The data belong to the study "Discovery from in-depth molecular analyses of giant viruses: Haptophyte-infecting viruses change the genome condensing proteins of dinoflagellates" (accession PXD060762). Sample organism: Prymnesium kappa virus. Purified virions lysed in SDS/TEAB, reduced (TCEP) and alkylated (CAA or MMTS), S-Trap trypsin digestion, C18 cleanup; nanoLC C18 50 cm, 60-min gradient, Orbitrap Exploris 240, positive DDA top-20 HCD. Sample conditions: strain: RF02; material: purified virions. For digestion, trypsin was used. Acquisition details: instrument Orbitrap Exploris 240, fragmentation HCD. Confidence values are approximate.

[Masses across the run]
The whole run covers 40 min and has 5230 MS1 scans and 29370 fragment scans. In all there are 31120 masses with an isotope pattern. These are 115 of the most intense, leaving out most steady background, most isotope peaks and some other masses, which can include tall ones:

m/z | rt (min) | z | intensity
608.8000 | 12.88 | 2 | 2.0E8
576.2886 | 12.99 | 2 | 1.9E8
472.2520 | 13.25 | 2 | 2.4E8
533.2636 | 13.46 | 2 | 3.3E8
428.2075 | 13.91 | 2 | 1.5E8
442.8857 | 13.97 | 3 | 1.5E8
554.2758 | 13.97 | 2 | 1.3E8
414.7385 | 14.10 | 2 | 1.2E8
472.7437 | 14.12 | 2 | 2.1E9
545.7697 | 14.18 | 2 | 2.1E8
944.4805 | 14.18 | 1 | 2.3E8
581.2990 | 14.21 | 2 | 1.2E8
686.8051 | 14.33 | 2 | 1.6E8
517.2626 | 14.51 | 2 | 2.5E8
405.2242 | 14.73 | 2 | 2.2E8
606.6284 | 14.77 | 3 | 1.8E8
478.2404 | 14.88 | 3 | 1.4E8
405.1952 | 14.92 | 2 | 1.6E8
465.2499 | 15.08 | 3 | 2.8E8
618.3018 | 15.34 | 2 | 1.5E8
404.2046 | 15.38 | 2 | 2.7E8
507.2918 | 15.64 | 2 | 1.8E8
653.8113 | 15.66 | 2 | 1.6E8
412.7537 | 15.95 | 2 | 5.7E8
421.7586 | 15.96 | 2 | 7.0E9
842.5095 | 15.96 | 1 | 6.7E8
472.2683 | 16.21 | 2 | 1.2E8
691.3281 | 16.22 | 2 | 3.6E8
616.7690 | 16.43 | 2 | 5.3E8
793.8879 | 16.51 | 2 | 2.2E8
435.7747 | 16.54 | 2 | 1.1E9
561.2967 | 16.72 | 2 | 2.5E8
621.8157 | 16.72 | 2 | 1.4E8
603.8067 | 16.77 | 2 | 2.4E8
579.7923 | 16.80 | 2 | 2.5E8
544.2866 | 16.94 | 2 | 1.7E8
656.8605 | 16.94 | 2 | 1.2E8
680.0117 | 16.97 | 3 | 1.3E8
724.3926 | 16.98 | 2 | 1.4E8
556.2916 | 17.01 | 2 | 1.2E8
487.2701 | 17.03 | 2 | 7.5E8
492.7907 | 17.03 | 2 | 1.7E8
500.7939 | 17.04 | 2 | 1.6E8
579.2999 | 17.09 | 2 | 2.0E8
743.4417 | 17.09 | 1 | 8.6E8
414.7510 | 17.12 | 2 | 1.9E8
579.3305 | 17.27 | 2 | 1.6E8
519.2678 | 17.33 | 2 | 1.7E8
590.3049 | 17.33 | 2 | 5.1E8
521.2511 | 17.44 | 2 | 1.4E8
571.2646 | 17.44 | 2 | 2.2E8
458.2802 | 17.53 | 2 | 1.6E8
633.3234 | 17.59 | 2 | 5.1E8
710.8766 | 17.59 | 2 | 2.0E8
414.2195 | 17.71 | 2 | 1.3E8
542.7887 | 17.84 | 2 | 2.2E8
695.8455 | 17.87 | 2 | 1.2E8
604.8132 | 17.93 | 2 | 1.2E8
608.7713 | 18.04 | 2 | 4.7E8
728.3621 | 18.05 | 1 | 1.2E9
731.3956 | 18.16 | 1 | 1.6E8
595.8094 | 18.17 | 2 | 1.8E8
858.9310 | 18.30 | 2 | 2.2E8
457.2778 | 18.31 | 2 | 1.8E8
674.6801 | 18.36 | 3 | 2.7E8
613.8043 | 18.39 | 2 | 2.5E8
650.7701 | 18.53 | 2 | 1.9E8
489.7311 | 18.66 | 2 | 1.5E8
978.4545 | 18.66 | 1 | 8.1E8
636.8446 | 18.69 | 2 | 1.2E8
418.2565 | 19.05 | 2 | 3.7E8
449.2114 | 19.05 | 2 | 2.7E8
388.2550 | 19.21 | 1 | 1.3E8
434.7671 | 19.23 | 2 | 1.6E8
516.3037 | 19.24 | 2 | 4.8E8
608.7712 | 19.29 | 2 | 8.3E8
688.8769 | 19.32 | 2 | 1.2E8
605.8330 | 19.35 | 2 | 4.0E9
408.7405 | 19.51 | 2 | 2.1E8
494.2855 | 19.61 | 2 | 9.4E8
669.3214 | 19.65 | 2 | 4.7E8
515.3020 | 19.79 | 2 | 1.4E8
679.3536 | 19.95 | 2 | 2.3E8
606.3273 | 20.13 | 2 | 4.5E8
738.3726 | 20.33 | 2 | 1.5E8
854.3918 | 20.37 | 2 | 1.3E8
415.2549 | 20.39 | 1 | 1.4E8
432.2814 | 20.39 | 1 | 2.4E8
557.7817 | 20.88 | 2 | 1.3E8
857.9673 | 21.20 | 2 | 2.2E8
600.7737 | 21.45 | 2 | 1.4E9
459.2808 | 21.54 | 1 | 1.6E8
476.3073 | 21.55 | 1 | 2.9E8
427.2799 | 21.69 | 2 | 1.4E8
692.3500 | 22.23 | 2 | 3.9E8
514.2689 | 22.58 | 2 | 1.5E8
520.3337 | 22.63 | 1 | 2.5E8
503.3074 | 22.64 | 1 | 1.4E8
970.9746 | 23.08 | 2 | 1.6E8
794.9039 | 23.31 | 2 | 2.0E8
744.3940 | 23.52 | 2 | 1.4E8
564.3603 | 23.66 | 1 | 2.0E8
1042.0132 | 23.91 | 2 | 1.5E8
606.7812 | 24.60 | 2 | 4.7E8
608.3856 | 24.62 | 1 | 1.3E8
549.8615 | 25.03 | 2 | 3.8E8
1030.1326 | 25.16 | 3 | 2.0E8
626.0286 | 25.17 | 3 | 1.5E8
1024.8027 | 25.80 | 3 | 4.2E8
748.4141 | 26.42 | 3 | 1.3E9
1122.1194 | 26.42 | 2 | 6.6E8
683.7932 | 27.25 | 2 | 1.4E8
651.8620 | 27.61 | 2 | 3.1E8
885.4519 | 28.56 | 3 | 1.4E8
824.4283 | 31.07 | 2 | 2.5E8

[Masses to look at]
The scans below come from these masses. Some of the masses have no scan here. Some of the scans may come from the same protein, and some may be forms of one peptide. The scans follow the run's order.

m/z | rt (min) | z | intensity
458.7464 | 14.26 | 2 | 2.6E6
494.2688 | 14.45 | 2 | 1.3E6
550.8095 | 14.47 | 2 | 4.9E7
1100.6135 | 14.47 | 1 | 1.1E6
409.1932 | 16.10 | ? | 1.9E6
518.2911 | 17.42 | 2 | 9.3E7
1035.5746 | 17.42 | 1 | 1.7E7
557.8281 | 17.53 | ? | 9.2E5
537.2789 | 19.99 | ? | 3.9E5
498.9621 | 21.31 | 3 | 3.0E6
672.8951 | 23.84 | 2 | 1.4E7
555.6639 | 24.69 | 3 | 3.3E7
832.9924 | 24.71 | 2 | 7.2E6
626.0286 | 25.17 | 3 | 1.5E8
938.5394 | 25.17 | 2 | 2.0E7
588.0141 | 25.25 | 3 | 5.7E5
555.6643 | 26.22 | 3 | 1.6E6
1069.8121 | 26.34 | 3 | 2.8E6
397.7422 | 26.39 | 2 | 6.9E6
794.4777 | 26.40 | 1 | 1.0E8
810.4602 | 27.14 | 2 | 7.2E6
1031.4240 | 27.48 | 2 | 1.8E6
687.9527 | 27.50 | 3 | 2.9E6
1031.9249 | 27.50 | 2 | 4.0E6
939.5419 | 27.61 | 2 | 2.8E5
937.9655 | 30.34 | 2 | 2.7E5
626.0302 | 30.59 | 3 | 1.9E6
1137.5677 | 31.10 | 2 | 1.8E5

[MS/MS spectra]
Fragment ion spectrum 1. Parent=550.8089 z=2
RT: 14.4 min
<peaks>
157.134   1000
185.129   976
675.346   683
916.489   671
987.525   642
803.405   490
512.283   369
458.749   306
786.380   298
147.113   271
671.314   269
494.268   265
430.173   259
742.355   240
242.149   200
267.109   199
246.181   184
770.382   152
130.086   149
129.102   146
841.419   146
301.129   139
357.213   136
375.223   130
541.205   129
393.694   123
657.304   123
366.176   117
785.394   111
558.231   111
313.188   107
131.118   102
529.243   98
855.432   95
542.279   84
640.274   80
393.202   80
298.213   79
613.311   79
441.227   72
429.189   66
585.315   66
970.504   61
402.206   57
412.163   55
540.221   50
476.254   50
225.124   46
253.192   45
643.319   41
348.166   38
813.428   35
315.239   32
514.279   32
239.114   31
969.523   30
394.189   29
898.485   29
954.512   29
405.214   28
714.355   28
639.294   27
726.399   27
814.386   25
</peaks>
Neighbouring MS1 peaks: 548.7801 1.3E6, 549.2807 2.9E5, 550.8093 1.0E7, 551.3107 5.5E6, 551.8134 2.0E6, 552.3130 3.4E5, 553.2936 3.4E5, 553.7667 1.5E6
Fragment annotation:
147.113 y_1
246.181 y_2
375.223 y_3
512.283 y_4
675.346 y_5
803.405 y_6
402.206 y_6++
916.489 y_7
458.749 y_7++
987.525 y_8
494.268 y_8++
185.129 b_2
298.213 b_3
726.399 b_6
855.432 b_7
954.512 b_8
129.102 y_1-H2O
130.086 y_1-NH3
357.213 y_3-H2O
785.394 y_6-H2O
786.380 y_6-NH3
393.202 y_6-H2O++
393.694 y_6-NH3++
898.485 y_7-H2O
969.523 y_8-H2O
970.504 y_8-NH3
157.134 a_2
239.114 int HE-CO
242.149 int LQ
267.109 int HE
301.129 int YH
313.188 int ALQ
348.166 int HEV-H2O
366.176 int HEV
405.214 int LQY
412.163 int YHE-H2O
429.189 int QYH
430.173 int YHE
476.254 int ALQY
529.243 int YHEV
558.231 int QYHE
Sequence: IALQYHEVK
Confidence: 0.99
Source protein: Major capsid protein (MCP, A0A059V7K8, Prymnesium kappa virus)

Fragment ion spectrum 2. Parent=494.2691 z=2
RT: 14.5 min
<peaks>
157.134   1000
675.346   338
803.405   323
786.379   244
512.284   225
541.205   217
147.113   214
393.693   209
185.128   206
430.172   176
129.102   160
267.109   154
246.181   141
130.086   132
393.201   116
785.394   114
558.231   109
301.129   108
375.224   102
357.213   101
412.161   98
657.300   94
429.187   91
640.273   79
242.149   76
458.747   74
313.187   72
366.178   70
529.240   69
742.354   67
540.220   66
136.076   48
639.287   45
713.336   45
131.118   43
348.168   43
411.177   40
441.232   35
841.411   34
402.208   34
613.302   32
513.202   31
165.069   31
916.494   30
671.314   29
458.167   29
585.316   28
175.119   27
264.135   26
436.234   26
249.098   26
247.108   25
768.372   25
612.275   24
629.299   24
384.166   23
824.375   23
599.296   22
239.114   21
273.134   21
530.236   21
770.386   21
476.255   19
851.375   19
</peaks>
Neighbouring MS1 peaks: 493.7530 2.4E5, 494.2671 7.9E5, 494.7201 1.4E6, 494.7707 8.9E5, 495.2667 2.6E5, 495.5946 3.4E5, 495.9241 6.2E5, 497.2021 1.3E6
Relative to scan 1, this peptide measures about 113.08 Da lighter. The two peak together, so the shorter may have broken off the longer in the ion source. Shared peaks include that scan's y_2, y_3, y_4, y_5, y_6, y_6++, y_7 and y_7++. Moved by the same mass: that scan's b_3 to 185.128 (b_2 here), b_7 to 742.354 (b_6 here).
Fragment annotation:
147.113 y_1
246.181 y_2
375.224 y_3
512.284 y_4
675.346 y_5
803.405 y_6
402.208 y_6++
916.494 y_7
458.747 y_7++
185.128 b_2
313.187 b_3
476.255 b_4
613.302 b_5
742.354 b_6
129.102 y_1-H2O
130.086 y_1-NH3
357.213 y_3-H2O
785.394 y_6-H2O
786.379 y_6-NH3
393.201 y_6-H2O++
393.693 y_6-NH3++
157.134 a_2
585.316 a_5
239.114 int HE-CO
242.149 int LQ
249.098 int HE-H2O
267.109 int HE
273.134 int YH-CO
301.129 int YH
348.168 int HEV-H2O
366.178 int HEV
412.161 int YHE-H2O
429.187 int QYH
430.172 int YHE
529.240 int YHEV
558.231 int QYHE
136.076 Imm-Y
Sequence: ALQYHEVK
Confidence: 0.99
Source protein: Major capsid protein (MCP, A0A059V7K8, Prymnesium kappa virus)

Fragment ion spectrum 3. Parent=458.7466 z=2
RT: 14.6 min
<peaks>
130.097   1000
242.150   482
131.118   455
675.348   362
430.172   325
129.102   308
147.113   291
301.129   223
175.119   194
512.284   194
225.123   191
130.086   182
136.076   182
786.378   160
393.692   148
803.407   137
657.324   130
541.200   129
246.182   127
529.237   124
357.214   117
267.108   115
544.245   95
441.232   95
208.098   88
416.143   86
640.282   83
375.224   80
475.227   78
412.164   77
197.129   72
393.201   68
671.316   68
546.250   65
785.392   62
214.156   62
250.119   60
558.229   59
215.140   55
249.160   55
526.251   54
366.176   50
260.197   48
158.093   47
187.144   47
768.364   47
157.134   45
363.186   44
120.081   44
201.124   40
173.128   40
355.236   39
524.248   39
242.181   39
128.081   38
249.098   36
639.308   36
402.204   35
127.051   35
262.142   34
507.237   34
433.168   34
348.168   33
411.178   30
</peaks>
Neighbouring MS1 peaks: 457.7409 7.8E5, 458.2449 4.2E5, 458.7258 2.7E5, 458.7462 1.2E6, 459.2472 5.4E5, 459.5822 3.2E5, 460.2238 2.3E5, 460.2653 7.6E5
Compared with scan 2, this peptide measures about 71.04 Da lighter. The peaks in common include that scan's y_1, y_2, y_3, y_4, y_5, y_6 and y_6++. Shifted by that mass: scan 2's b_3 to 242.150 (b_2 here), b_6 to 671.316 (b_5 here).
Fragment annotation:
147.113 y_1
246.182 y_2
375.224 y_3
512.284 y_4
675.348 y_5
803.407 y_6
402.204 y_6++
242.150 b_2
671.316 b_5
129.102 y_1-H2O
130.086 y_1-NH3
357.214 y_3-H2O
785.392 y_6-H2O
786.378 y_6-NH3
393.201 y_6-H2O++
393.692 y_6-NH3++
225.123 b_2-NH3
214.156 a_2
348.168 int HEV-H2O
366.176 int HEV
412.164 int YHE-H2O
430.172 int YHE
529.237 int YHEV
558.229 int QYHE
136.076 Imm-Y
Sequence: LQYHEVK
Confidence: 0.99
Source protein: Major capsid protein (MCP, A0A059V7K8, Prymnesium kappa virus)

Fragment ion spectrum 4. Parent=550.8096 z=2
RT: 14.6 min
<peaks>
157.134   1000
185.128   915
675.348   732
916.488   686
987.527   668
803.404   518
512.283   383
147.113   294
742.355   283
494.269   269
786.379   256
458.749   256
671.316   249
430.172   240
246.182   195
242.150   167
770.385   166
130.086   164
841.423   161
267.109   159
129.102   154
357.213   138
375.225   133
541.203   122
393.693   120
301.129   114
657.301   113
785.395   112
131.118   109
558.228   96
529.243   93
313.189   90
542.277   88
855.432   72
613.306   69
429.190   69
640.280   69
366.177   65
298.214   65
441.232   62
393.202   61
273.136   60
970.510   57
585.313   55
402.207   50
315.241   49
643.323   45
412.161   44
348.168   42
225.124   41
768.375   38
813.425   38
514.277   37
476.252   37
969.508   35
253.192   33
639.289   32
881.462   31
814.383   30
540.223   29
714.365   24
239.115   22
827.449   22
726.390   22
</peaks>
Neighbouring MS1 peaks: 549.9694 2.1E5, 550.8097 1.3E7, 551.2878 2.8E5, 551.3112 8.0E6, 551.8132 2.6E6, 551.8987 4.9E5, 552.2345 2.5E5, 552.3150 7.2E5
Same precursor as scan 1 and at about the same time. The peaks in common include scan 1's y_4, y_5, y_6, y_6++, y_7, y_7++, y_8 and y_8++.
Fragment annotation:
147.113 y_1
246.182 y_2
375.225 y_3
512.283 y_4
675.348 y_5
803.404 y_6
402.207 y_6++
916.488 y_7
458.749 y_7++
987.527 y_8
494.269 y_8++
185.128 b_2
298.214 b_3
726.390 b_6
855.432 b_7
129.102 y_1-H2O
130.086 y_1-NH3
357.213 y_3-H2O
785.395 y_6-H2O
786.379 y_6-NH3
393.202 y_6-H2O++
393.693 y_6-NH3++
969.508 y_8-H2O
157.134 a_2
239.115 int HE-CO
242.150 int LQ
267.109 int HE
273.136 int YH-CO
301.129 int YH
313.189 int ALQ
348.168 int HEV-H2O
366.177 int HEV
412.161 int YHE-H2O
429.190 int QYH
430.172 int YHE
476.252 int ALQY
529.243 int YHEV
542.277 int LQYH
558.228 int QYHE
Sequence: IALQYHEVK
Confidence: 0.99
Source protein: Major capsid protein (MCP, A0A059V7K8, Prymnesium kappa virus)

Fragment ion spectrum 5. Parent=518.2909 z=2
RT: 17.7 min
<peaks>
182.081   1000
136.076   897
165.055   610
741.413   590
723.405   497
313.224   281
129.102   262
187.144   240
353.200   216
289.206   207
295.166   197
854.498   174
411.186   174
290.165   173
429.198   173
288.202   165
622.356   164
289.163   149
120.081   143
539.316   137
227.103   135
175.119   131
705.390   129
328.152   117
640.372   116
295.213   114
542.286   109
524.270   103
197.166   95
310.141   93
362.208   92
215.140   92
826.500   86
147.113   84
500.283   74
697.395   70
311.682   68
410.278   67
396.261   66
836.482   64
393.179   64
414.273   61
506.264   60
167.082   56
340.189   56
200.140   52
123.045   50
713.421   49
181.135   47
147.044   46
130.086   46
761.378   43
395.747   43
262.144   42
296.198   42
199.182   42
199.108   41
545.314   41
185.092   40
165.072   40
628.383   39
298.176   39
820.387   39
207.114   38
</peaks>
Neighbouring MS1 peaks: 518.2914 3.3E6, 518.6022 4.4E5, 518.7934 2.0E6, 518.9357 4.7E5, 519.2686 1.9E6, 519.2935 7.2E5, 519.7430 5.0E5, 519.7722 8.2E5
Fragment annotation:
182.081 y_1
295.166 y_2
200.140 b_2
313.224 b_3
410.278 b_4
539.316 b_5
640.372 b_6
741.413 b_7
854.498 b_8
295.213 b_3-H2O
296.198 b_3-NH3
622.356 b_6-H2O
311.682 b_6-H2O++
723.405 b_7-H2O
362.208 b_7-H2O++
836.482 b_8-H2O
713.421 a_7
826.500 a_8
187.144 int TL-CO
199.108 int PE-CO
215.140 int TL
227.103 int PE
310.141 int PET-H2O
328.152 int PET
340.189 int LPE
429.198 int PETT
542.286 int PETTL
136.076 Imm-Y
Sequence: KALPETTLY
Confidence: 0.99
Source protein: Major capsid protein (MCP, A0A059V7K8, Prymnesium kappa virus)

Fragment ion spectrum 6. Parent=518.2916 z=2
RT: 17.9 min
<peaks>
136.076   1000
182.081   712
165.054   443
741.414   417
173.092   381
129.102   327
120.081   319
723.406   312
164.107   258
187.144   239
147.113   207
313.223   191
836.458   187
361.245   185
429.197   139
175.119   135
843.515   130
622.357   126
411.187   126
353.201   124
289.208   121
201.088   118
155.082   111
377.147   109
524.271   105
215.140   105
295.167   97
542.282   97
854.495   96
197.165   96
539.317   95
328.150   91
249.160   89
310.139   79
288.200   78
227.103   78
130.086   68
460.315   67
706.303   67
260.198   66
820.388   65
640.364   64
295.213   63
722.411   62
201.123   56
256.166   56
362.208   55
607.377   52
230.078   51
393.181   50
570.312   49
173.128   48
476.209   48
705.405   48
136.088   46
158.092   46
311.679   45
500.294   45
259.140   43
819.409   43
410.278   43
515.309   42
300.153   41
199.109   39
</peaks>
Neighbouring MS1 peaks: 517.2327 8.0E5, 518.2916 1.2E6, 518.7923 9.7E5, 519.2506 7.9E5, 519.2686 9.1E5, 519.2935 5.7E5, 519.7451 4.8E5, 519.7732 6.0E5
The same precursor as scan 5 and at about the same time. The peaks in common include scan 5's b_3, b_4, b_5, b_6, b_7, b_8, y_1 and y_2.
Fragment annotation:
182.081 y_1
295.167 y_2
313.223 b_3
410.278 b_4
539.317 b_5
640.364 b_6
741.414 b_7
854.495 b_8
295.213 b_3-H2O
622.357 b_6-H2O
311.679 b_6-H2O++
723.406 b_7-H2O
362.208 b_7-H2O++
310.139 int PET-H2O
328.150 int PET
429.197 int PETT
542.282 int PETTL
136.076 Imm-Y
Sequence: KALPETTLY
Confidence: 0.99
Source protein: Major capsid protein (MCP, A0A059V7K8, Prymnesium kappa virus)

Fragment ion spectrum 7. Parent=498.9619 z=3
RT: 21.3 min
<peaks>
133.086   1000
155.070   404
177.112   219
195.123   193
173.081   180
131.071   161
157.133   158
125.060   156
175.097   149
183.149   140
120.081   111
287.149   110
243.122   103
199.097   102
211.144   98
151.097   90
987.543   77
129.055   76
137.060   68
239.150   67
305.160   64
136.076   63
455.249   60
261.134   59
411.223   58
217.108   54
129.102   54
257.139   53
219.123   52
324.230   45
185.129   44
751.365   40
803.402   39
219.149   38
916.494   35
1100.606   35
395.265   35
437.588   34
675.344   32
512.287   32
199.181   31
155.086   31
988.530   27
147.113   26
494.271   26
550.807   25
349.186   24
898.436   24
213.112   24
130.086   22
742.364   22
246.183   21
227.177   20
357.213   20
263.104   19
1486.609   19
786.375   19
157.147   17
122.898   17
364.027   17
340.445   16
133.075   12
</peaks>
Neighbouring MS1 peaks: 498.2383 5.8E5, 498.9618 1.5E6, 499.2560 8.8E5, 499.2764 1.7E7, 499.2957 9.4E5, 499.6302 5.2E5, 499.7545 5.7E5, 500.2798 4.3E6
Relative to scan 4, this peptide measures about 394.26 Da heavier. Recurring here: scan 4's y_1, y_2, y_4, y_5, y_6, y_7, y_8 and y_8++.
Fragment annotation:
147.113 y_1
246.183 y_2
512.287 y_4
675.344 y_5
803.402 y_6
916.494 y_7
987.543 y_8
494.271 y_8++
1100.606 y_9
550.807 y_9++
437.588 y_11+++
185.129 b_2
395.265 b_4
129.102 y_1-H2O
130.086 y_1-NH3
357.213 y_3-H2O
786.375 y_6-NH3
157.133 a_2
136.076 Imm-Y
Sequence: ALPLIALQYHEVK
Confidence: 0.90
Source protein: Major capsid protein (MCP, A0A059V7K8, Prymnesium kappa virus)

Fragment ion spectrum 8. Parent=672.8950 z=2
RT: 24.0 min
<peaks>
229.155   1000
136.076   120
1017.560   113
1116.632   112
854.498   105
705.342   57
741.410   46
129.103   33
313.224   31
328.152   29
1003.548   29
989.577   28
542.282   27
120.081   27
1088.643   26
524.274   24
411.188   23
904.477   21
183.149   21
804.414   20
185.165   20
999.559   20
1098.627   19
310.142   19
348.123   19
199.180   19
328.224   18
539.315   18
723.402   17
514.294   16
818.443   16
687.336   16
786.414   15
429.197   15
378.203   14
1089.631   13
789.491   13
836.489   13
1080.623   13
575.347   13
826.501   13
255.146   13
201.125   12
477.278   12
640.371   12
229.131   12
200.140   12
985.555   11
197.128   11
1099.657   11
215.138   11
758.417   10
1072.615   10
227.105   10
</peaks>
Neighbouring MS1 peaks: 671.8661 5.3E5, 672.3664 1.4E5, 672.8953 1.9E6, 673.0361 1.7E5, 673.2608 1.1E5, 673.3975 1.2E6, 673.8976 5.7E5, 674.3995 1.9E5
Compared with scan 6, this peptide measures about 309.21 Da heavier. Shared peaks include that scan's b_3, b_5, b_6, b_7 and b_8.
Fragment annotation:
229.155 y_2
328.224 y_3
200.140 b_2
313.224 b_3
539.315 b_5
640.371 b_6
741.410 b_7
854.498 b_8
1017.560 b_9
1116.632 b_10
723.402 b_7-H2O
836.489 b_8-H2O
999.559 b_9-H2O
1098.627 b_10-H2O
826.501 a_8
1088.643 a_10
197.128 int VP
215.138 int TL
310.142 int PET-H2O
328.152 int PET
378.203 int TLY
429.197 int PETT
542.282 int PETTL
705.342 int PETTLY
136.076 Imm-Y
Sequence: KALPETTLYVPL
Confidence: 0.99
Source protein: Major capsid protein (MCP, A0A059V7K8, Prymnesium kappa virus)

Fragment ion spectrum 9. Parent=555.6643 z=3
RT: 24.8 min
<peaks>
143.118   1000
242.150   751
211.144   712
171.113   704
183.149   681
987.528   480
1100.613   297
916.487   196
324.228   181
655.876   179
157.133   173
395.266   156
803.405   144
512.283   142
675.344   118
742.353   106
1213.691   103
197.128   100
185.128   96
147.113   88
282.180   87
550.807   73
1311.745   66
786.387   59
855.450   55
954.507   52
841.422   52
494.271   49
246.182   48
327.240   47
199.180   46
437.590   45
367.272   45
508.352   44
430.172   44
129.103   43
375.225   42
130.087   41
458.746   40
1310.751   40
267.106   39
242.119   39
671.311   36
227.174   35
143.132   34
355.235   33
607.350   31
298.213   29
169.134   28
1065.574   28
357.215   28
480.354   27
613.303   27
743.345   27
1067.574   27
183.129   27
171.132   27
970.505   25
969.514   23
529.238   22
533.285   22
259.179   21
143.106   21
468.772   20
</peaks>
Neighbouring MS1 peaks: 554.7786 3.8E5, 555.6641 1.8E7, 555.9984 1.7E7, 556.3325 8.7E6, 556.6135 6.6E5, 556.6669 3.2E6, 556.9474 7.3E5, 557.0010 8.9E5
Compared with scan 7, the neutral mass is about 170.11 Da heavier. The peaks in common include scan 7's y_4, y_5, y_6, y_7, y_8, y_8++, y_9 and y_9++. Moved by the same mass: that scan's b_2 to 355.235 (b_4 here).
Fragment annotation:
147.113 y_1
246.182 y_2
375.225 y_3
512.283 y_4
675.344 y_5
803.405 y_6
916.487 y_7
458.746 y_7++
987.528 y_8
494.271 y_8++
1100.613 y_9
550.807 y_9++
1213.691 y_10
607.350 y_10++
1310.751 y_11
655.876 y_11++
171.113 b_2
242.150 b_3
355.235 b_4
129.103 y_1-H2O
130.087 y_1-NH3
357.215 y_3-H2O
786.387 y_6-NH3
969.514 y_8-H2O
970.505 y_8-NH3
143.118 a_2
327.240 a_4
157.133 int LA-CO
183.149 int LP-CO
185.128 int LA
199.180 int LI-CO
211.144 int LP
227.174 int LI
282.180 int ALP
298.213 int LAL
324.228 int LPL
395.266 int LALP
430.172 int YHE
508.352 int PLIAL
529.238 int YHEV
Sequence: GLALPLIALQYHEVK
Confidence: 0.99
Source protein: Major capsid protein (MCP, A0A059V7K8, Prymnesium kappa virus)

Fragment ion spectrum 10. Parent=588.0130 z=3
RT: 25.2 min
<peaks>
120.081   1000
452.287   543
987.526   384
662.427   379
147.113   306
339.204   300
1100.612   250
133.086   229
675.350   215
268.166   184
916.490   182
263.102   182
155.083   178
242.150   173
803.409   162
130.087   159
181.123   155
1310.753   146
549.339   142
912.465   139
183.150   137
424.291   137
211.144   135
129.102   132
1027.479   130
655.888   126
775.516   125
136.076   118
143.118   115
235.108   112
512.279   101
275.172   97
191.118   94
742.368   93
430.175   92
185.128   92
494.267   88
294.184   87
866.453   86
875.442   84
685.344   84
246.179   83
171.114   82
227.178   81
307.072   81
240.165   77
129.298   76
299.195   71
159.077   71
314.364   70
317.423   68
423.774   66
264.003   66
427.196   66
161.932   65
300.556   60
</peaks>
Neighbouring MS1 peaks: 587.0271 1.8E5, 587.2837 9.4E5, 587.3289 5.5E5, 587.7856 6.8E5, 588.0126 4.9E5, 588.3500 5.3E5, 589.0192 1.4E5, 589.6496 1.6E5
Relative to scan 9, the neutral mass is about 97.05 Da heavier. The peaks in common include scan 9's y_5, y_6, y_7, y_8, y_8++, y_9, y_11 and y_11++. Shifted by that mass: that scan's b_2 to 268.166 (b_3 here), b_3 to 339.204 (b_4 here), b_4 to 452.287 (b_5 here).
Fragment annotation:
147.113 y_1
246.179 y_2
512.279 y_4
675.350 y_5
803.409 y_6
916.490 y_7
987.526 y_8
494.267 y_8++
1100.612 y_9
1310.753 y_11
655.888 y_11++
155.083 b_2
268.166 b_3
339.204 b_4
452.287 b_5
549.339 b_6
662.427 b_7
775.516 b_8
129.102 y_1-H2O
130.087 y_1-NH3
424.291 a_5
143.118 int GL-CO
171.114 int GL
183.150 int LP-CO
185.128 int LA
211.144 int LP
227.178 int LI
242.150 int LQ
430.175 int YHE
136.076 Imm-Y
Sequence: PGLALPLIALQYHEVK
Confidence: 0.99
Source protein: Major capsid protein (MCP, A0A059V7K8, Prymnesium kappa virus)

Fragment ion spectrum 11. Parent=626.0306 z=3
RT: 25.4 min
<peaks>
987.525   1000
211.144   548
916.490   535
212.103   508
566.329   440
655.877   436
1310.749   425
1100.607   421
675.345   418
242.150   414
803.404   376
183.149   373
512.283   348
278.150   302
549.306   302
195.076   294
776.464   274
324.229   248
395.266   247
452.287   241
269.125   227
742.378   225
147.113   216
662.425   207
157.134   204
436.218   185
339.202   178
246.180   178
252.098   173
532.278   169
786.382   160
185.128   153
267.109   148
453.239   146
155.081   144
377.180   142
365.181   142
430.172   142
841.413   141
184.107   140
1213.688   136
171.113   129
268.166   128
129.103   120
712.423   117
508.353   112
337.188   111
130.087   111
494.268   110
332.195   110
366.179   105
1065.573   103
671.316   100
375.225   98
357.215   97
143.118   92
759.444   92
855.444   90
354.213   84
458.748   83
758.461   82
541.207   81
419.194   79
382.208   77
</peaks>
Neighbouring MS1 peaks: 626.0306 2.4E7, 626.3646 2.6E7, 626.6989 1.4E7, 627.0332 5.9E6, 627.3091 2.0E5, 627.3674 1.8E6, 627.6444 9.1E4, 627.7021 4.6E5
Against scan 10, this peptide measures about 114.05 Da heavier. The peaks in common include that scan's y_5, y_6, y_7, y_8, y_8++, y_9, y_11 and y_11++. Moved by the same mass: scan 10's b_3 to 382.208 (b_4 here), b_5 to 566.329 (b_6 here), b_7 to 776.464 (b_8 here).
Fragment annotation:
147.113 y_1
246.180 y_2
375.225 y_3
512.283 y_4
675.345 y_5
803.404 y_6
916.490 y_7
458.748 y_7++
987.525 y_8
494.268 y_8++
1100.607 y_9
1213.688 y_10
1310.749 y_11
655.877 y_11++
712.423 y_12++
212.103 b_2
269.125 b_3
382.208 b_4
566.329 b_6
776.464 b_8
129.103 y_1-H2O
130.087 y_1-NH3
357.215 y_3-H2O
786.382 y_6-NH3
195.076 b_2-NH3
252.098 b_3-NH3
365.181 b_4-NH3
436.218 b_5-NH3
549.306 b_6-NH3
758.461 b_8-H2O
759.444 b_8-NH3
184.107 a_2
354.213 a_4
143.118 int GL-CO
155.081 int PG
157.134 int LA-CO
171.113 int GL
183.149 int LP-CO
185.128 int LA
211.144 int LP
242.150 int LQ
267.109 int HE
268.166 int PGL
324.229 int LPL
339.202 int PGLA
366.179 int HEV
395.266 int LALP
430.172 int YHE
452.287 int PGLAL
508.353 int PLIAL
Sequence: NPGLALPLIALQYHEVK
Confidence: 0.99
Source protein: Major capsid protein (MCP, A0A059V7K8, Prymnesium kappa virus)

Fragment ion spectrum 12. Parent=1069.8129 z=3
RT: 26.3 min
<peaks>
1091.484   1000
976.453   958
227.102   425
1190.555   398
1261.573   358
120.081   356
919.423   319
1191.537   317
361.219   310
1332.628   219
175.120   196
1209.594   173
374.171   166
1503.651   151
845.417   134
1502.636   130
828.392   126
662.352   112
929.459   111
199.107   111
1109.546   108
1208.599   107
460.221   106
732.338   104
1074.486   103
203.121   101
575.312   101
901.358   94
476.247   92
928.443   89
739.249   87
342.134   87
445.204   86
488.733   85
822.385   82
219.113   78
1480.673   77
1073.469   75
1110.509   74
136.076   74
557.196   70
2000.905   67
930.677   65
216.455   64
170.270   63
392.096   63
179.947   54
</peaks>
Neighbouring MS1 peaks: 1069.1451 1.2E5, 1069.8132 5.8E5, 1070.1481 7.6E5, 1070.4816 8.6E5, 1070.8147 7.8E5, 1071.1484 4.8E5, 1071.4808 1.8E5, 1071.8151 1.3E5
Fragment annotation:
175.120 y_1
361.219 y_3
476.247 y_4
575.312 y_5
662.352 y_6
1191.537 y_11
1480.673 y_14
732.338 b_7
845.417 b_8
1109.546 b_10
1208.599 b_11
828.392 b_8-NH3
928.443 b_9-H2O
203.121 a_2
374.171 int GNTT
445.204 int NTTQ
120.081 Imm-F
136.076 Imm-Y
1209.594 b_11 isotope
Sequence: MVGNTTQLTYVC[+58.0055]DP[+15.9949]EFAAVDGPC[+58.0055]SVDSVR at M+1
Confidence: 0.90
Source protein: Major capsid protein (MCP, A0A059V7K8, Prymnesium kappa virus)

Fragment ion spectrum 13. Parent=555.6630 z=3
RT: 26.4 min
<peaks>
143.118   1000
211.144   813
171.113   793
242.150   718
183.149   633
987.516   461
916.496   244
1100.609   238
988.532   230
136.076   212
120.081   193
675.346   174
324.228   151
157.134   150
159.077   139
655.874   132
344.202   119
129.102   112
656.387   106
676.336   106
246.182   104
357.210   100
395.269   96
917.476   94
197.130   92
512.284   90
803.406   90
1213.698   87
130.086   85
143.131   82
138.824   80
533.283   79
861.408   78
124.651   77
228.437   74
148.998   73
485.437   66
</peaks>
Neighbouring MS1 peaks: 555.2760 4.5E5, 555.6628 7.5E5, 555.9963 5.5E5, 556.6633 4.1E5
Same precursor as scan 9, but 2 min later. The peaks in common include that scan's y_2, y_4, y_5, y_6, y_7, y_9, y_10 and y_11++.
Fragment annotation:
246.182 y_2
512.284 y_4
675.346 y_5
803.406 y_6
916.496 y_7
1100.609 y_9
1213.698 y_10
655.874 y_11++
171.113 b_2
242.150 b_3
129.102 y_1-H2O
130.086 y_1-NH3
357.210 y_3-H2O
143.118 a_2
183.149 int LP-CO
211.144 int LP
324.228 int LPL
136.076 Imm-Y
Sequence: GLALPLIALQYHEVK
Confidence: 0.99
Source protein: Major capsid protein (MCP, A0A059V7K8, Prymnesium kappa virus)

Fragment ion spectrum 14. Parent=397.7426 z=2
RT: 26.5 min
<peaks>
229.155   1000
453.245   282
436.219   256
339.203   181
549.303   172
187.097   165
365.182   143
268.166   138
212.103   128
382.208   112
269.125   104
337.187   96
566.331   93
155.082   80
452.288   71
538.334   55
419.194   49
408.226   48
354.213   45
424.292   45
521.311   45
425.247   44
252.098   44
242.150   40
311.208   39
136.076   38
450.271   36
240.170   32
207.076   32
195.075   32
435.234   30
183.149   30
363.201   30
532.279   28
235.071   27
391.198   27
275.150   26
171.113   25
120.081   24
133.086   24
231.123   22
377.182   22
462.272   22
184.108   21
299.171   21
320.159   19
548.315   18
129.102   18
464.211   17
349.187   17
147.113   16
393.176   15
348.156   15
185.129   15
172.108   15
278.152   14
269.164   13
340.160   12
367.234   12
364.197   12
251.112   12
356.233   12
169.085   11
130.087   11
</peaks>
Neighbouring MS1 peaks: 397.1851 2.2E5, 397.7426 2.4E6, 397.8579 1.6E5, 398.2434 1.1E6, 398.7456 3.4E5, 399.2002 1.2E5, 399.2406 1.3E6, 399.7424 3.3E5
Relative to scan 11, this peptide measures about 1081.60 Da lighter. Shared peaks include scan 11's b_2, b_3, b_4 and b_6. Shifted by that mass: scan 11's y_11 to 229.155 (y_2 here).
Fragment annotation:
229.155 y_2
212.103 b_2
269.125 b_3
382.208 b_4
453.245 b_5
566.331 b_6
195.075 b_2-NH3
251.112 b_3-H2O
252.098 b_3-NH3
364.197 b_4-H2O
365.182 b_4-NH3
435.234 b_5-H2O
436.219 b_5-NH3
548.315 b_6-H2O
549.303 b_6-NH3
184.108 a_2
354.213 a_4
538.334 a_6
155.082 int PG
171.113 int GL
185.129 int LA
242.150 int GLA
268.166 int PGL
339.203 int PGLA
452.288 int PGLAL
Sequence: NPGLALPL
Confidence: 0.95
Source protein: Major capsid protein (MCP, A0A059V7K8, Prymnesium kappa virus)

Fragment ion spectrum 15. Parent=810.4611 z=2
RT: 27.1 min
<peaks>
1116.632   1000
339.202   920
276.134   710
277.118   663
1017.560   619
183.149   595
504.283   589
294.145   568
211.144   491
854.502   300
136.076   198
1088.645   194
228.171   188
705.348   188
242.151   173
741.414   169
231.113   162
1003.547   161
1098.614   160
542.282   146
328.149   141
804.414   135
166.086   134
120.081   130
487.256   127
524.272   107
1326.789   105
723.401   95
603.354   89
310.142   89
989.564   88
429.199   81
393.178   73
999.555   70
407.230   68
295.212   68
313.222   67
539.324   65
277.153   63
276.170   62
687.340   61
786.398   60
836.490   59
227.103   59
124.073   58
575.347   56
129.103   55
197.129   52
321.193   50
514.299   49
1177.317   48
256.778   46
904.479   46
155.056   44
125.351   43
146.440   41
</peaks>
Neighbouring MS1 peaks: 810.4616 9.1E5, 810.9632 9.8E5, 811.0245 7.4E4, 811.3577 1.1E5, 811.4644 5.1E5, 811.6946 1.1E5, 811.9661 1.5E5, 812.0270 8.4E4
Compared with scan 8, this peptide measures about 275.13 Da heavier. Shared peaks include scan 8's b_3, b_5, b_7, b_8, b_9 and b_10. Shifted by that mass: scan 8's y_2 to 504.283 (y_4 here), y_3 to 603.354 (y_5 here).
Fragment annotation:
166.086 y_1
294.145 y_2
407.230 y_3
504.283 y_4
603.354 y_5
313.222 b_3
539.324 b_5
741.414 b_7
854.502 b_8
1017.560 b_9
1116.632 b_10
1326.789 b_12
276.134 y_2-H2O
277.118 y_2-NH3
487.256 y_4-NH3
295.212 b_3-H2O
723.401 b_7-H2O
836.490 b_8-H2O
999.555 b_9-H2O
1098.614 b_10-H2O
989.564 a_9
183.149 int LP-CO
197.129 int VP
211.144 int LP
227.103 int PE
242.151 int LQ
277.153 int LY
310.142 int PET-H2O
328.149 int PET
339.202 int PLQ
429.199 int PETT
542.282 int PETTL
705.348 int PETTLY
120.081 Imm-F
136.076 Imm-Y
Sequence: KALPETTLYVPLQF
Confidence: 0.99
Source protein: Major capsid protein (MCP, A0A059V7K8, Prymnesium kappa virus)

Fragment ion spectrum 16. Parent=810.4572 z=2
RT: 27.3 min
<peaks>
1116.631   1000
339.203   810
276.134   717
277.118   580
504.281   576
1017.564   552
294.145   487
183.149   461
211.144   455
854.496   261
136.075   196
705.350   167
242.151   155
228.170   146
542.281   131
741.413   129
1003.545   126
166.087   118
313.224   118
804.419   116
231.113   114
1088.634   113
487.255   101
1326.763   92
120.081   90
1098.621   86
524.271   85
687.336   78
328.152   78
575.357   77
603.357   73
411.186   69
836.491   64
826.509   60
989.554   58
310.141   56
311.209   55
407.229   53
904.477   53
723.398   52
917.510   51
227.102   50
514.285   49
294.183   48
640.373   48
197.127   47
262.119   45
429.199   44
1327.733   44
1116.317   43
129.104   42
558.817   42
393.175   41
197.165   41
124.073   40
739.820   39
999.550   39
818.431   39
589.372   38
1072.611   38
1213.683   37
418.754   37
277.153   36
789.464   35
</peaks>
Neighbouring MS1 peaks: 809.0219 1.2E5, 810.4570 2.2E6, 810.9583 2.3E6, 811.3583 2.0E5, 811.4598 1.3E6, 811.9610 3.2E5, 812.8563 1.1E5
Same precursor as scan 15 and at about the same time. The peaks in common include that scan's b_9, b_10, b_12, y_1, y_2, y_3, y_4 and y_5.
Fragment annotation:
166.087 y_1
294.145 y_2
407.229 y_3
504.281 y_4
603.357 y_5
313.224 b_3
640.373 b_6
741.413 b_7
854.496 b_8
1017.564 b_9
1116.631 b_10
558.817 b_10++
1213.683 b_11
1326.763 b_12
276.134 y_2-H2O
277.118 y_2-NH3
487.255 y_4-NH3
723.398 b_7-H2O
836.491 b_8-H2O
418.754 b_8-H2O++
999.550 b_9-H2O
1098.621 b_10-H2O
1088.634 a_10
183.149 int LP-CO
197.127 int VP
211.144 int LP
227.102 int PE
242.151 int LQ
277.153 int LY
310.141 int PET-H2O
328.152 int PET
339.203 int PLQ
429.199 int PETT
542.281 int PETTL
705.350 int PETTLY
120.081 Imm-F
136.075 Imm-Y
Sequence: KALPETTLYVPLQF
Confidence: 0.99
Source protein: Major capsid protein (MCP, A0A059V7K8, Prymnesium kappa virus)

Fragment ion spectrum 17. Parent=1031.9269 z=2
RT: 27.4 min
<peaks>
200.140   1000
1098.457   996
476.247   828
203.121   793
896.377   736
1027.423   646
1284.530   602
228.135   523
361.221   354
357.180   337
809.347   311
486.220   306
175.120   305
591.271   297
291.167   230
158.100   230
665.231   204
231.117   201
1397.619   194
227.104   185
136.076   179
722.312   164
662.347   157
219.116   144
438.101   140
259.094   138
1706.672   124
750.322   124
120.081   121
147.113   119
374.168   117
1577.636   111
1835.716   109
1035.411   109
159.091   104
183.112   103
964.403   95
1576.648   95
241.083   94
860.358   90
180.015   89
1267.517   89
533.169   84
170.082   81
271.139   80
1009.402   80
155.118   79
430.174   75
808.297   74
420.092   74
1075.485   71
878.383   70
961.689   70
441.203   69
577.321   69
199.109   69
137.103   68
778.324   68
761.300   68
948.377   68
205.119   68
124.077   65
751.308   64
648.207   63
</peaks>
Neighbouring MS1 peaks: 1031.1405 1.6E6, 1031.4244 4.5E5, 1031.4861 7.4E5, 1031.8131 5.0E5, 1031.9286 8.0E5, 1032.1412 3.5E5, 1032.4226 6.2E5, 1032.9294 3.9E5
Fragment annotation:
147.113 y_1
291.167 y_3
476.247 y_5
591.271 y_6
722.312 y_7
809.347 y_8
896.377 y_9
1027.423 y_10
1098.457 y_11
228.135 b_2
357.180 b_3
486.220 b_4
1009.402 y_10-H2O
964.403 y_17-H2O++
200.140 a_2
241.083 int EE-H2O
259.094 int EE
159.091 Imm-W
Sequence: NIEEC[+58.0055]LW[+15.9949]AMSSMDGQGSK at M+3
Confidence: 0.90
Source protein: Major capsid protein (MCP, A0A059V7K8, Prymnesium kappa virus)

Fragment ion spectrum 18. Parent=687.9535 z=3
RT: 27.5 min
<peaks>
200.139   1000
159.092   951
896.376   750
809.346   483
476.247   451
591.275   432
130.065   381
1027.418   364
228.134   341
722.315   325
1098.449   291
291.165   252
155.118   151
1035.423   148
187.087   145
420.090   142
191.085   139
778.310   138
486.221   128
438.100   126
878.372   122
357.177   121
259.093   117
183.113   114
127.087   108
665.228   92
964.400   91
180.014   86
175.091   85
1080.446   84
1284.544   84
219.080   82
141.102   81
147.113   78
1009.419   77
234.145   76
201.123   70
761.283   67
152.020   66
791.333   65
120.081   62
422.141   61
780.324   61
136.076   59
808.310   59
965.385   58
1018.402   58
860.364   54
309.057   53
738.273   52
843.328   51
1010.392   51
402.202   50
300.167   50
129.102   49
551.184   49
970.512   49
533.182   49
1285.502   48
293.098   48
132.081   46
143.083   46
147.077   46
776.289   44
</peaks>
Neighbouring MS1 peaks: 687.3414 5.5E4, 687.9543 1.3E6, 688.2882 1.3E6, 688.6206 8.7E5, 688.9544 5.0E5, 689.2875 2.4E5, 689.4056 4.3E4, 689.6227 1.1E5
Fragment annotation:
147.113 y_1
234.145 y_2
291.165 y_3
476.247 y_5
591.275 y_6
722.315 y_7
809.346 y_8
896.376 y_9
1027.418 y_10
1098.449 y_11
228.134 b_2
357.177 b_3
486.221 b_4
129.102 y_1-H2O
402.202 y_4-NH3
791.333 y_8-H2O
878.372 y_9-H2O
1010.392 y_10-NH3
1080.446 y_11-H2O
843.328 y_15-H2O++
964.400 y_17-H2O++
200.139 a_2
191.085 int MS-CO
219.080 int MS
259.093 int EE
159.092 Imm-W
Sequence: NIEEC[+58.0055]LW[+15.9949]AMSSMDGQGSK at M+2
Confidence: 0.90
Source protein: Major capsid protein (MCP, A0A059V7K8, Prymnesium kappa virus)

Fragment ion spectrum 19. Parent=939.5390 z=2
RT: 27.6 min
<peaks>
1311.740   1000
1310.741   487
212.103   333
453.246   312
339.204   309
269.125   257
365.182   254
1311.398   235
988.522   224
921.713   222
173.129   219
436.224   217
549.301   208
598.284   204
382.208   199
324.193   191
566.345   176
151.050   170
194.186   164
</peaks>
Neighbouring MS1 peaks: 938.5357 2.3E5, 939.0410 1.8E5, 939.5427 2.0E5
Fragment annotation:
1310.741 y_11
212.103 b_2
269.125 b_3
382.208 b_4
453.246 b_5
365.182 b_4-NH3
436.224 b_5-NH3
549.301 b_6-NH3
339.204 int PGLA
1311.740 y_11 isotope
Sequence: NPGLALPLIALQYHEVK at M+2
Confidence: 0.50
Close rivals: NPGLALPLIALQ(deam)YHEVK at M+1 (0.40)
The extra dalton could be deamidation or an isotope peak.
Source protein: Major capsid protein (MCP, A0A059V7K8, Prymnesium kappa virus)

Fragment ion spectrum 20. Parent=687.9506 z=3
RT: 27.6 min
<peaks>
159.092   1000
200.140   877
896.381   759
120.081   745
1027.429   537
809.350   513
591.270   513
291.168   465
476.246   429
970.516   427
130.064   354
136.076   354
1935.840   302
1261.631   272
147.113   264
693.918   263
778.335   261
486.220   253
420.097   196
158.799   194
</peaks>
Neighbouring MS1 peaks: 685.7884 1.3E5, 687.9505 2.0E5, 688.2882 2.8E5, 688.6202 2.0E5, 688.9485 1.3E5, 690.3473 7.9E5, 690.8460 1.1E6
Fragment annotation:
147.113 y_1
291.168 y_3
476.246 y_5
591.270 y_6
809.350 y_8
896.381 y_9
486.220 b_4
200.140 a_2
159.092 Imm-W
Sequence: NIEEC[+58.0055]LWAM[+15.9949]SSMDGQGSK at M+2
Confidence: 0.40
Close rivals: NIEEC[+58.0055]LW[+15.9949]AMSSMDGQGSK at M+2 (0.40); N[+0.9840]IEEC[+58.0055]LWAM[+15.9949]SSMDGQGSK at M+1 (0.10)
Source protein: Major capsid protein (MCP, A0A059V7K8, Prymnesium kappa virus)

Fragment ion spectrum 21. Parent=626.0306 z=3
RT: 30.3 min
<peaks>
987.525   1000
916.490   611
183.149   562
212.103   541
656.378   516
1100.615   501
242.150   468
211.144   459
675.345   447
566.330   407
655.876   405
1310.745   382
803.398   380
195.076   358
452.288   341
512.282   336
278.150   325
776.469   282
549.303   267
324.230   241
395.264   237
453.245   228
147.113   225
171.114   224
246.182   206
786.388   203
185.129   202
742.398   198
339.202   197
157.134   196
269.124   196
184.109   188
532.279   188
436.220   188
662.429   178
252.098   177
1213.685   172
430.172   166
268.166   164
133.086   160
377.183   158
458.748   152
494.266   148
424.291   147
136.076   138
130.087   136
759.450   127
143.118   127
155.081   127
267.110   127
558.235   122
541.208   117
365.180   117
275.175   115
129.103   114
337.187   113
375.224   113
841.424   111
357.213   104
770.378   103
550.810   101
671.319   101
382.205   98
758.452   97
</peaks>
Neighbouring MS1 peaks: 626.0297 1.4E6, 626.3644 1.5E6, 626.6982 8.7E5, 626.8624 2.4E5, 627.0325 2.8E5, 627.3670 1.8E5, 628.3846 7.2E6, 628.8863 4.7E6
The same precursor as scan 11, but 5 min later. The peaks in common include scan 11's y_7, y_7++, y_8, y_8++, y_9, y_10, y_11 and y_11++.
Fragment annotation:
147.113 y_1
246.182 y_2
375.224 y_3
512.282 y_4
675.345 y_5
803.398 y_6
916.490 y_7
458.748 y_7++
987.525 y_8
494.266 y_8++
1100.615 y_9
550.810 y_9++
1213.685 y_10
1310.745 y_11
655.876 y_11++
212.103 b_2
269.124 b_3
382.205 b_4
453.245 b_5
566.330 b_6
776.469 b_8
129.103 y_1-H2O
130.087 y_1-NH3
357.213 y_3-H2O
195.076 b_2-NH3
252.098 b_3-NH3
365.180 b_4-NH3
436.220 b_5-NH3
549.303 b_6-NH3
758.452 b_8-H2O
184.109 a_2
143.118 int GL-CO
155.081 int PG
157.134 int LA-CO
171.114 int GL
183.149 int LP-CO
185.129 int LA
211.144 int LP
242.150 int LQ
267.110 int HE
268.166 int PGL
324.230 int LPL
339.202 int PGLA
395.264 int LALP
430.172 int YHE
452.288 int PGLAL
136.076 Imm-Y
656.378 y_11++ isotope
Sequence: NPGLALPLIALQYHEVK
Confidence: 0.99
Source protein: Major capsid protein (MCP, A0A059V7K8, Prymnesium kappa virus)

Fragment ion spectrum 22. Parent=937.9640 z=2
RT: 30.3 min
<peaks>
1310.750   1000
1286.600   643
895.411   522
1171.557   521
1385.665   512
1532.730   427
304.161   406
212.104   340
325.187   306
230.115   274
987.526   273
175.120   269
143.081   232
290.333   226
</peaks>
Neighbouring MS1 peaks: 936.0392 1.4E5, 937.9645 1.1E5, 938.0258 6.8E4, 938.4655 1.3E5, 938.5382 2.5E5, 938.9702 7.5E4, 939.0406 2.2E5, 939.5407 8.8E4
Fragment annotation:
175.120 y_1
304.161 y_2
895.411 y_7
1171.557 y_9
1286.600 y_10
1385.665 y_11
1532.730 y_12
143.081 b_2
230.115 b_3
212.104 b_3-H2O
325.187 b_4-H2O
Sequence: AASLFVDYIFLDTDER
Confidence: 0.99
Source protein: Major capsid protein (MCP, A0A059V7K8, Prymnesium kappa virus)

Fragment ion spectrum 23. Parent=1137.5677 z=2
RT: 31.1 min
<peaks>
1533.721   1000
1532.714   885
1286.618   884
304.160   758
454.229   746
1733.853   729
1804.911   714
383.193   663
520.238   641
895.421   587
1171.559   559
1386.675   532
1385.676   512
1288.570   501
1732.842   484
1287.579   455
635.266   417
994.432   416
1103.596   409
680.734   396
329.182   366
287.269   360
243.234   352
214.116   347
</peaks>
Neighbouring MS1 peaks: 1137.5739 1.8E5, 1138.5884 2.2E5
Against scan 22, this peptide measures about 399.21 Da heavier. The peaks in common include scan 22's y_2, y_7, y_9, y_11 and y_12.
Fragment annotation:
304.160 y_2
520.238 y_4
635.266 y_5
895.421 y_7
1171.559 y_9
1385.676 y_11
1532.714 y_12
1732.842 y_14
329.182 b_3
383.193 b_4-NH3
454.229 b_5-NH3
1386.675 y_11 isotope
1533.721 y_12 isotope
1733.853 y_14 isotope
Sequence: QSLAAASLFVDYIFLDTDER
Confidence: 0.90
Source protein: Major capsid protein (MCP, A0A059V7K8, Prymnesium kappa virus)

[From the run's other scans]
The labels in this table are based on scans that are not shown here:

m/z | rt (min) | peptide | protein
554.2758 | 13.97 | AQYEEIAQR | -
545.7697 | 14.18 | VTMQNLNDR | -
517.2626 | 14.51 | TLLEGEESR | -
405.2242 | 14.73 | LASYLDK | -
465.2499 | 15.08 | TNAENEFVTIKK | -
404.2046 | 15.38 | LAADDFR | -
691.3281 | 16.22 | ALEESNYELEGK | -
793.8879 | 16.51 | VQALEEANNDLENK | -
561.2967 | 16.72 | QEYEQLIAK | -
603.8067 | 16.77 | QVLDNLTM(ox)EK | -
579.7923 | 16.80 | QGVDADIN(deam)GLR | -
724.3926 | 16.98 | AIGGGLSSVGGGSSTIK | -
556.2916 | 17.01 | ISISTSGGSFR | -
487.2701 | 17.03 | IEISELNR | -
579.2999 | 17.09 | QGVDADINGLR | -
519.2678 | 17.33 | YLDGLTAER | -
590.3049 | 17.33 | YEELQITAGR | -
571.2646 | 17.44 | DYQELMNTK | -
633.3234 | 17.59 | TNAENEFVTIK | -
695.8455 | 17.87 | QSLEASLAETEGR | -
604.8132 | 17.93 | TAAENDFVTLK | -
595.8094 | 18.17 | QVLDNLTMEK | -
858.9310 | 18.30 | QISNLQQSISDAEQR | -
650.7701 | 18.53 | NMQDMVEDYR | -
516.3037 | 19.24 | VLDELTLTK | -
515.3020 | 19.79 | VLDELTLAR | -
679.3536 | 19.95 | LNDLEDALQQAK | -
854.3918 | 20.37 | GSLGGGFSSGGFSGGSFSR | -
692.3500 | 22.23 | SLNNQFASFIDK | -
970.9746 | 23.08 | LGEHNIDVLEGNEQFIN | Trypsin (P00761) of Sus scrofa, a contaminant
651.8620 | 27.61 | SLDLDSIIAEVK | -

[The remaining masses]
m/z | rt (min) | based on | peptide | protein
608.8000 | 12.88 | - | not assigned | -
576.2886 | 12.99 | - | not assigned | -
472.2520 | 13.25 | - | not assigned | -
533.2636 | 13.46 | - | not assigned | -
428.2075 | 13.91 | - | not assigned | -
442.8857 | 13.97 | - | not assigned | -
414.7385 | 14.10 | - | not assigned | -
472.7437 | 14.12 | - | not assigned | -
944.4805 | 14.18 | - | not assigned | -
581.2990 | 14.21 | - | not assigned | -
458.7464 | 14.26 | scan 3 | LQYHEVK | MCP
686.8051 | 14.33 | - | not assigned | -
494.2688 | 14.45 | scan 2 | ALQYHEVK | MCP
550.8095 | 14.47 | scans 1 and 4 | IALQYHEVK | MCP
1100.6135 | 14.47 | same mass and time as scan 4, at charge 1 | IALQYHEVK | MCP
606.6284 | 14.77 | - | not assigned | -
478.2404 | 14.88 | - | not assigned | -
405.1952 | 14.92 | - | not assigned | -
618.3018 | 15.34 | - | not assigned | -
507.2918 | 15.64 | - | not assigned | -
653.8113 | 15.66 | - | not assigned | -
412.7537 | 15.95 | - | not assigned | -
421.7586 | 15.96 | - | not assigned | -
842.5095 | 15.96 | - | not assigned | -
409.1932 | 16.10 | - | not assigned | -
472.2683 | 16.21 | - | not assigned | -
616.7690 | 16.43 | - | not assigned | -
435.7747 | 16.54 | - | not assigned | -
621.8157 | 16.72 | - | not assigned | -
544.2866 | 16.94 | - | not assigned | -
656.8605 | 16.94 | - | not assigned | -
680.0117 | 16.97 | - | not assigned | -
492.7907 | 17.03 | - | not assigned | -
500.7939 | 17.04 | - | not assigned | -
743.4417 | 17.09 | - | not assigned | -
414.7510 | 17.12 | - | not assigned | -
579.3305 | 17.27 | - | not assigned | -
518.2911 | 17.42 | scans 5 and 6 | KALPETTLY | MCP
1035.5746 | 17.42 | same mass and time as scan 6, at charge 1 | KALPETTLY | MCP
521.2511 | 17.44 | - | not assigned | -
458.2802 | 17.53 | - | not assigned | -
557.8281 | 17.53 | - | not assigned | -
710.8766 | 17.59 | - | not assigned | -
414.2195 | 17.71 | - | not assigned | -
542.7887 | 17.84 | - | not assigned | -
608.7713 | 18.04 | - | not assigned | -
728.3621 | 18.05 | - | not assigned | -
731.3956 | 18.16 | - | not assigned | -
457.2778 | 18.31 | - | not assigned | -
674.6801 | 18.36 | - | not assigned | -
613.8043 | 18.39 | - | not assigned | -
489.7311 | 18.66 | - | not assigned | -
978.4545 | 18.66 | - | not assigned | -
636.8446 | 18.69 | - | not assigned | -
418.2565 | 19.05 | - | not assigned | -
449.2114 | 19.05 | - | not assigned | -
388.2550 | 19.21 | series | likely a PEG-type polymer or detergent, one of a series 44.026 Da apart in neutral mass | -
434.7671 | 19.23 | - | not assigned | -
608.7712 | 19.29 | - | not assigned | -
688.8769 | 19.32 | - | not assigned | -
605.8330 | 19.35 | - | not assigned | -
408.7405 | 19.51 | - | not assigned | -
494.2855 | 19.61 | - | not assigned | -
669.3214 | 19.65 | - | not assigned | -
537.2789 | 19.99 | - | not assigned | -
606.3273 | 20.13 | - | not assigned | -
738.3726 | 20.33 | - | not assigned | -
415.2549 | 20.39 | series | likely a PEG-type polymer or detergent, one of a series 44.026 Da apart in neutral mass | -
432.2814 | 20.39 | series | likely a PEG-type polymer or detergent, one of a series 44.026 Da apart in neutral mass | -
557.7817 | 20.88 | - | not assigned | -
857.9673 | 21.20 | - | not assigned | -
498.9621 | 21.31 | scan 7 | ALPLIALQYHEVK | MCP
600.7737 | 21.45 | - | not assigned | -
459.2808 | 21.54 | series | likely a PEG-type polymer or detergent, one of a series 44.026 Da apart in neutral mass | -
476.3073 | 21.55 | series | likely a PEG-type polymer or detergent, one of a series 44.026 Da apart in neutral mass | -
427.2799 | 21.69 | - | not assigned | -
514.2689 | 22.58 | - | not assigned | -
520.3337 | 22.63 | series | likely a PEG-type polymer or detergent, one of a series 44.026 Da apart in neutral mass | -
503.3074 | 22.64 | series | likely a PEG-type polymer or detergent, one of a series 44.026 Da apart in neutral mass | -
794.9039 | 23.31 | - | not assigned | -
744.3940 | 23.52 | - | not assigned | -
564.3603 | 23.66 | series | likely a PEG-type polymer or detergent, one of a series 44.026 Da apart in neutral mass | -
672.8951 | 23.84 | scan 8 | KALPETTLYVPL | MCP
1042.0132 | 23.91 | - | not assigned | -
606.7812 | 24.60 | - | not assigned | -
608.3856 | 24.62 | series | likely a PEG-type polymer or detergent, one of a series 44.026 Da apart in neutral mass | -
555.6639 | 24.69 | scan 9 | GLALPLIALQYHEVK | MCP
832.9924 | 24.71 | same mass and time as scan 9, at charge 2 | GLALPLIALQYHEVK | MCP
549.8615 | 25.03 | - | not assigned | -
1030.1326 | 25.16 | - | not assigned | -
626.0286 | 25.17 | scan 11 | NPGLALPLIALQYHEVK | MCP
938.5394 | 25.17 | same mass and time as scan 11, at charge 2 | NPGLALPLIALQYHEVK | MCP
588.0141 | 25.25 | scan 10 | PGLALPLIALQYHEVK | MCP
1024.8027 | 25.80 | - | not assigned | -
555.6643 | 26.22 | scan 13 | GLALPLIALQYHEVK | MCP
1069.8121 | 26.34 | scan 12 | MVGNTTQLTYVC[+58.0055]DP[+15.9949]EFAAVDGPC[+58.0055]SVDSVR at M+1 | MCP
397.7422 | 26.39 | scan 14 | NPGLALPL | MCP
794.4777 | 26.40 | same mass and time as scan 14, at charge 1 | NPGLALPL | MCP
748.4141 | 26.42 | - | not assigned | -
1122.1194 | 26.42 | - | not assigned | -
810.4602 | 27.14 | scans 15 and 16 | KALPETTLYVPLQF | MCP
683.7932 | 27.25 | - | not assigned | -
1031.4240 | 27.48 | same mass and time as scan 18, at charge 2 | NIEEC[+58.0055]LW[+15.9949]AMSSMDGQGSK at M+2 | MCP
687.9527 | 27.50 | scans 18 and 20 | NIEEC[+58.0055]LW[+15.9949]AMSSMDGQGSK at M+2 | MCP
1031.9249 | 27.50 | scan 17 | NIEEC[+58.0055]LW[+15.9949]AMSSMDGQGSK at M+3 | MCP
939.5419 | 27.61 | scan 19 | NPGLALPLIALQYHEVK at M+2 (uncertain) | MCP
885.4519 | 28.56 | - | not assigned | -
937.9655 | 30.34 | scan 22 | AASLFVDYIFLDTDER | MCP
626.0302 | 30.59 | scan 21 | NPGLALPLIALQYHEVK | MCP
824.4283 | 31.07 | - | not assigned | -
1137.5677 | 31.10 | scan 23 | QSLAAASLFVDYIFLDTDER | MCP

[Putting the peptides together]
- Scans 1, 2, 3, 4, 5, 6, 7, 8, 9, 10, 11, 12, 13, 14, 15, 16, 17, 18, 19, 20, 21, 22 and 23: 15 peptides of Major capsid protein (MCP, A0A059V7K8, Prymnesium kappa virus). These scans cover residues 30-58, 65-78, 83-99, 106-123 and 130-149 of its 333 residues.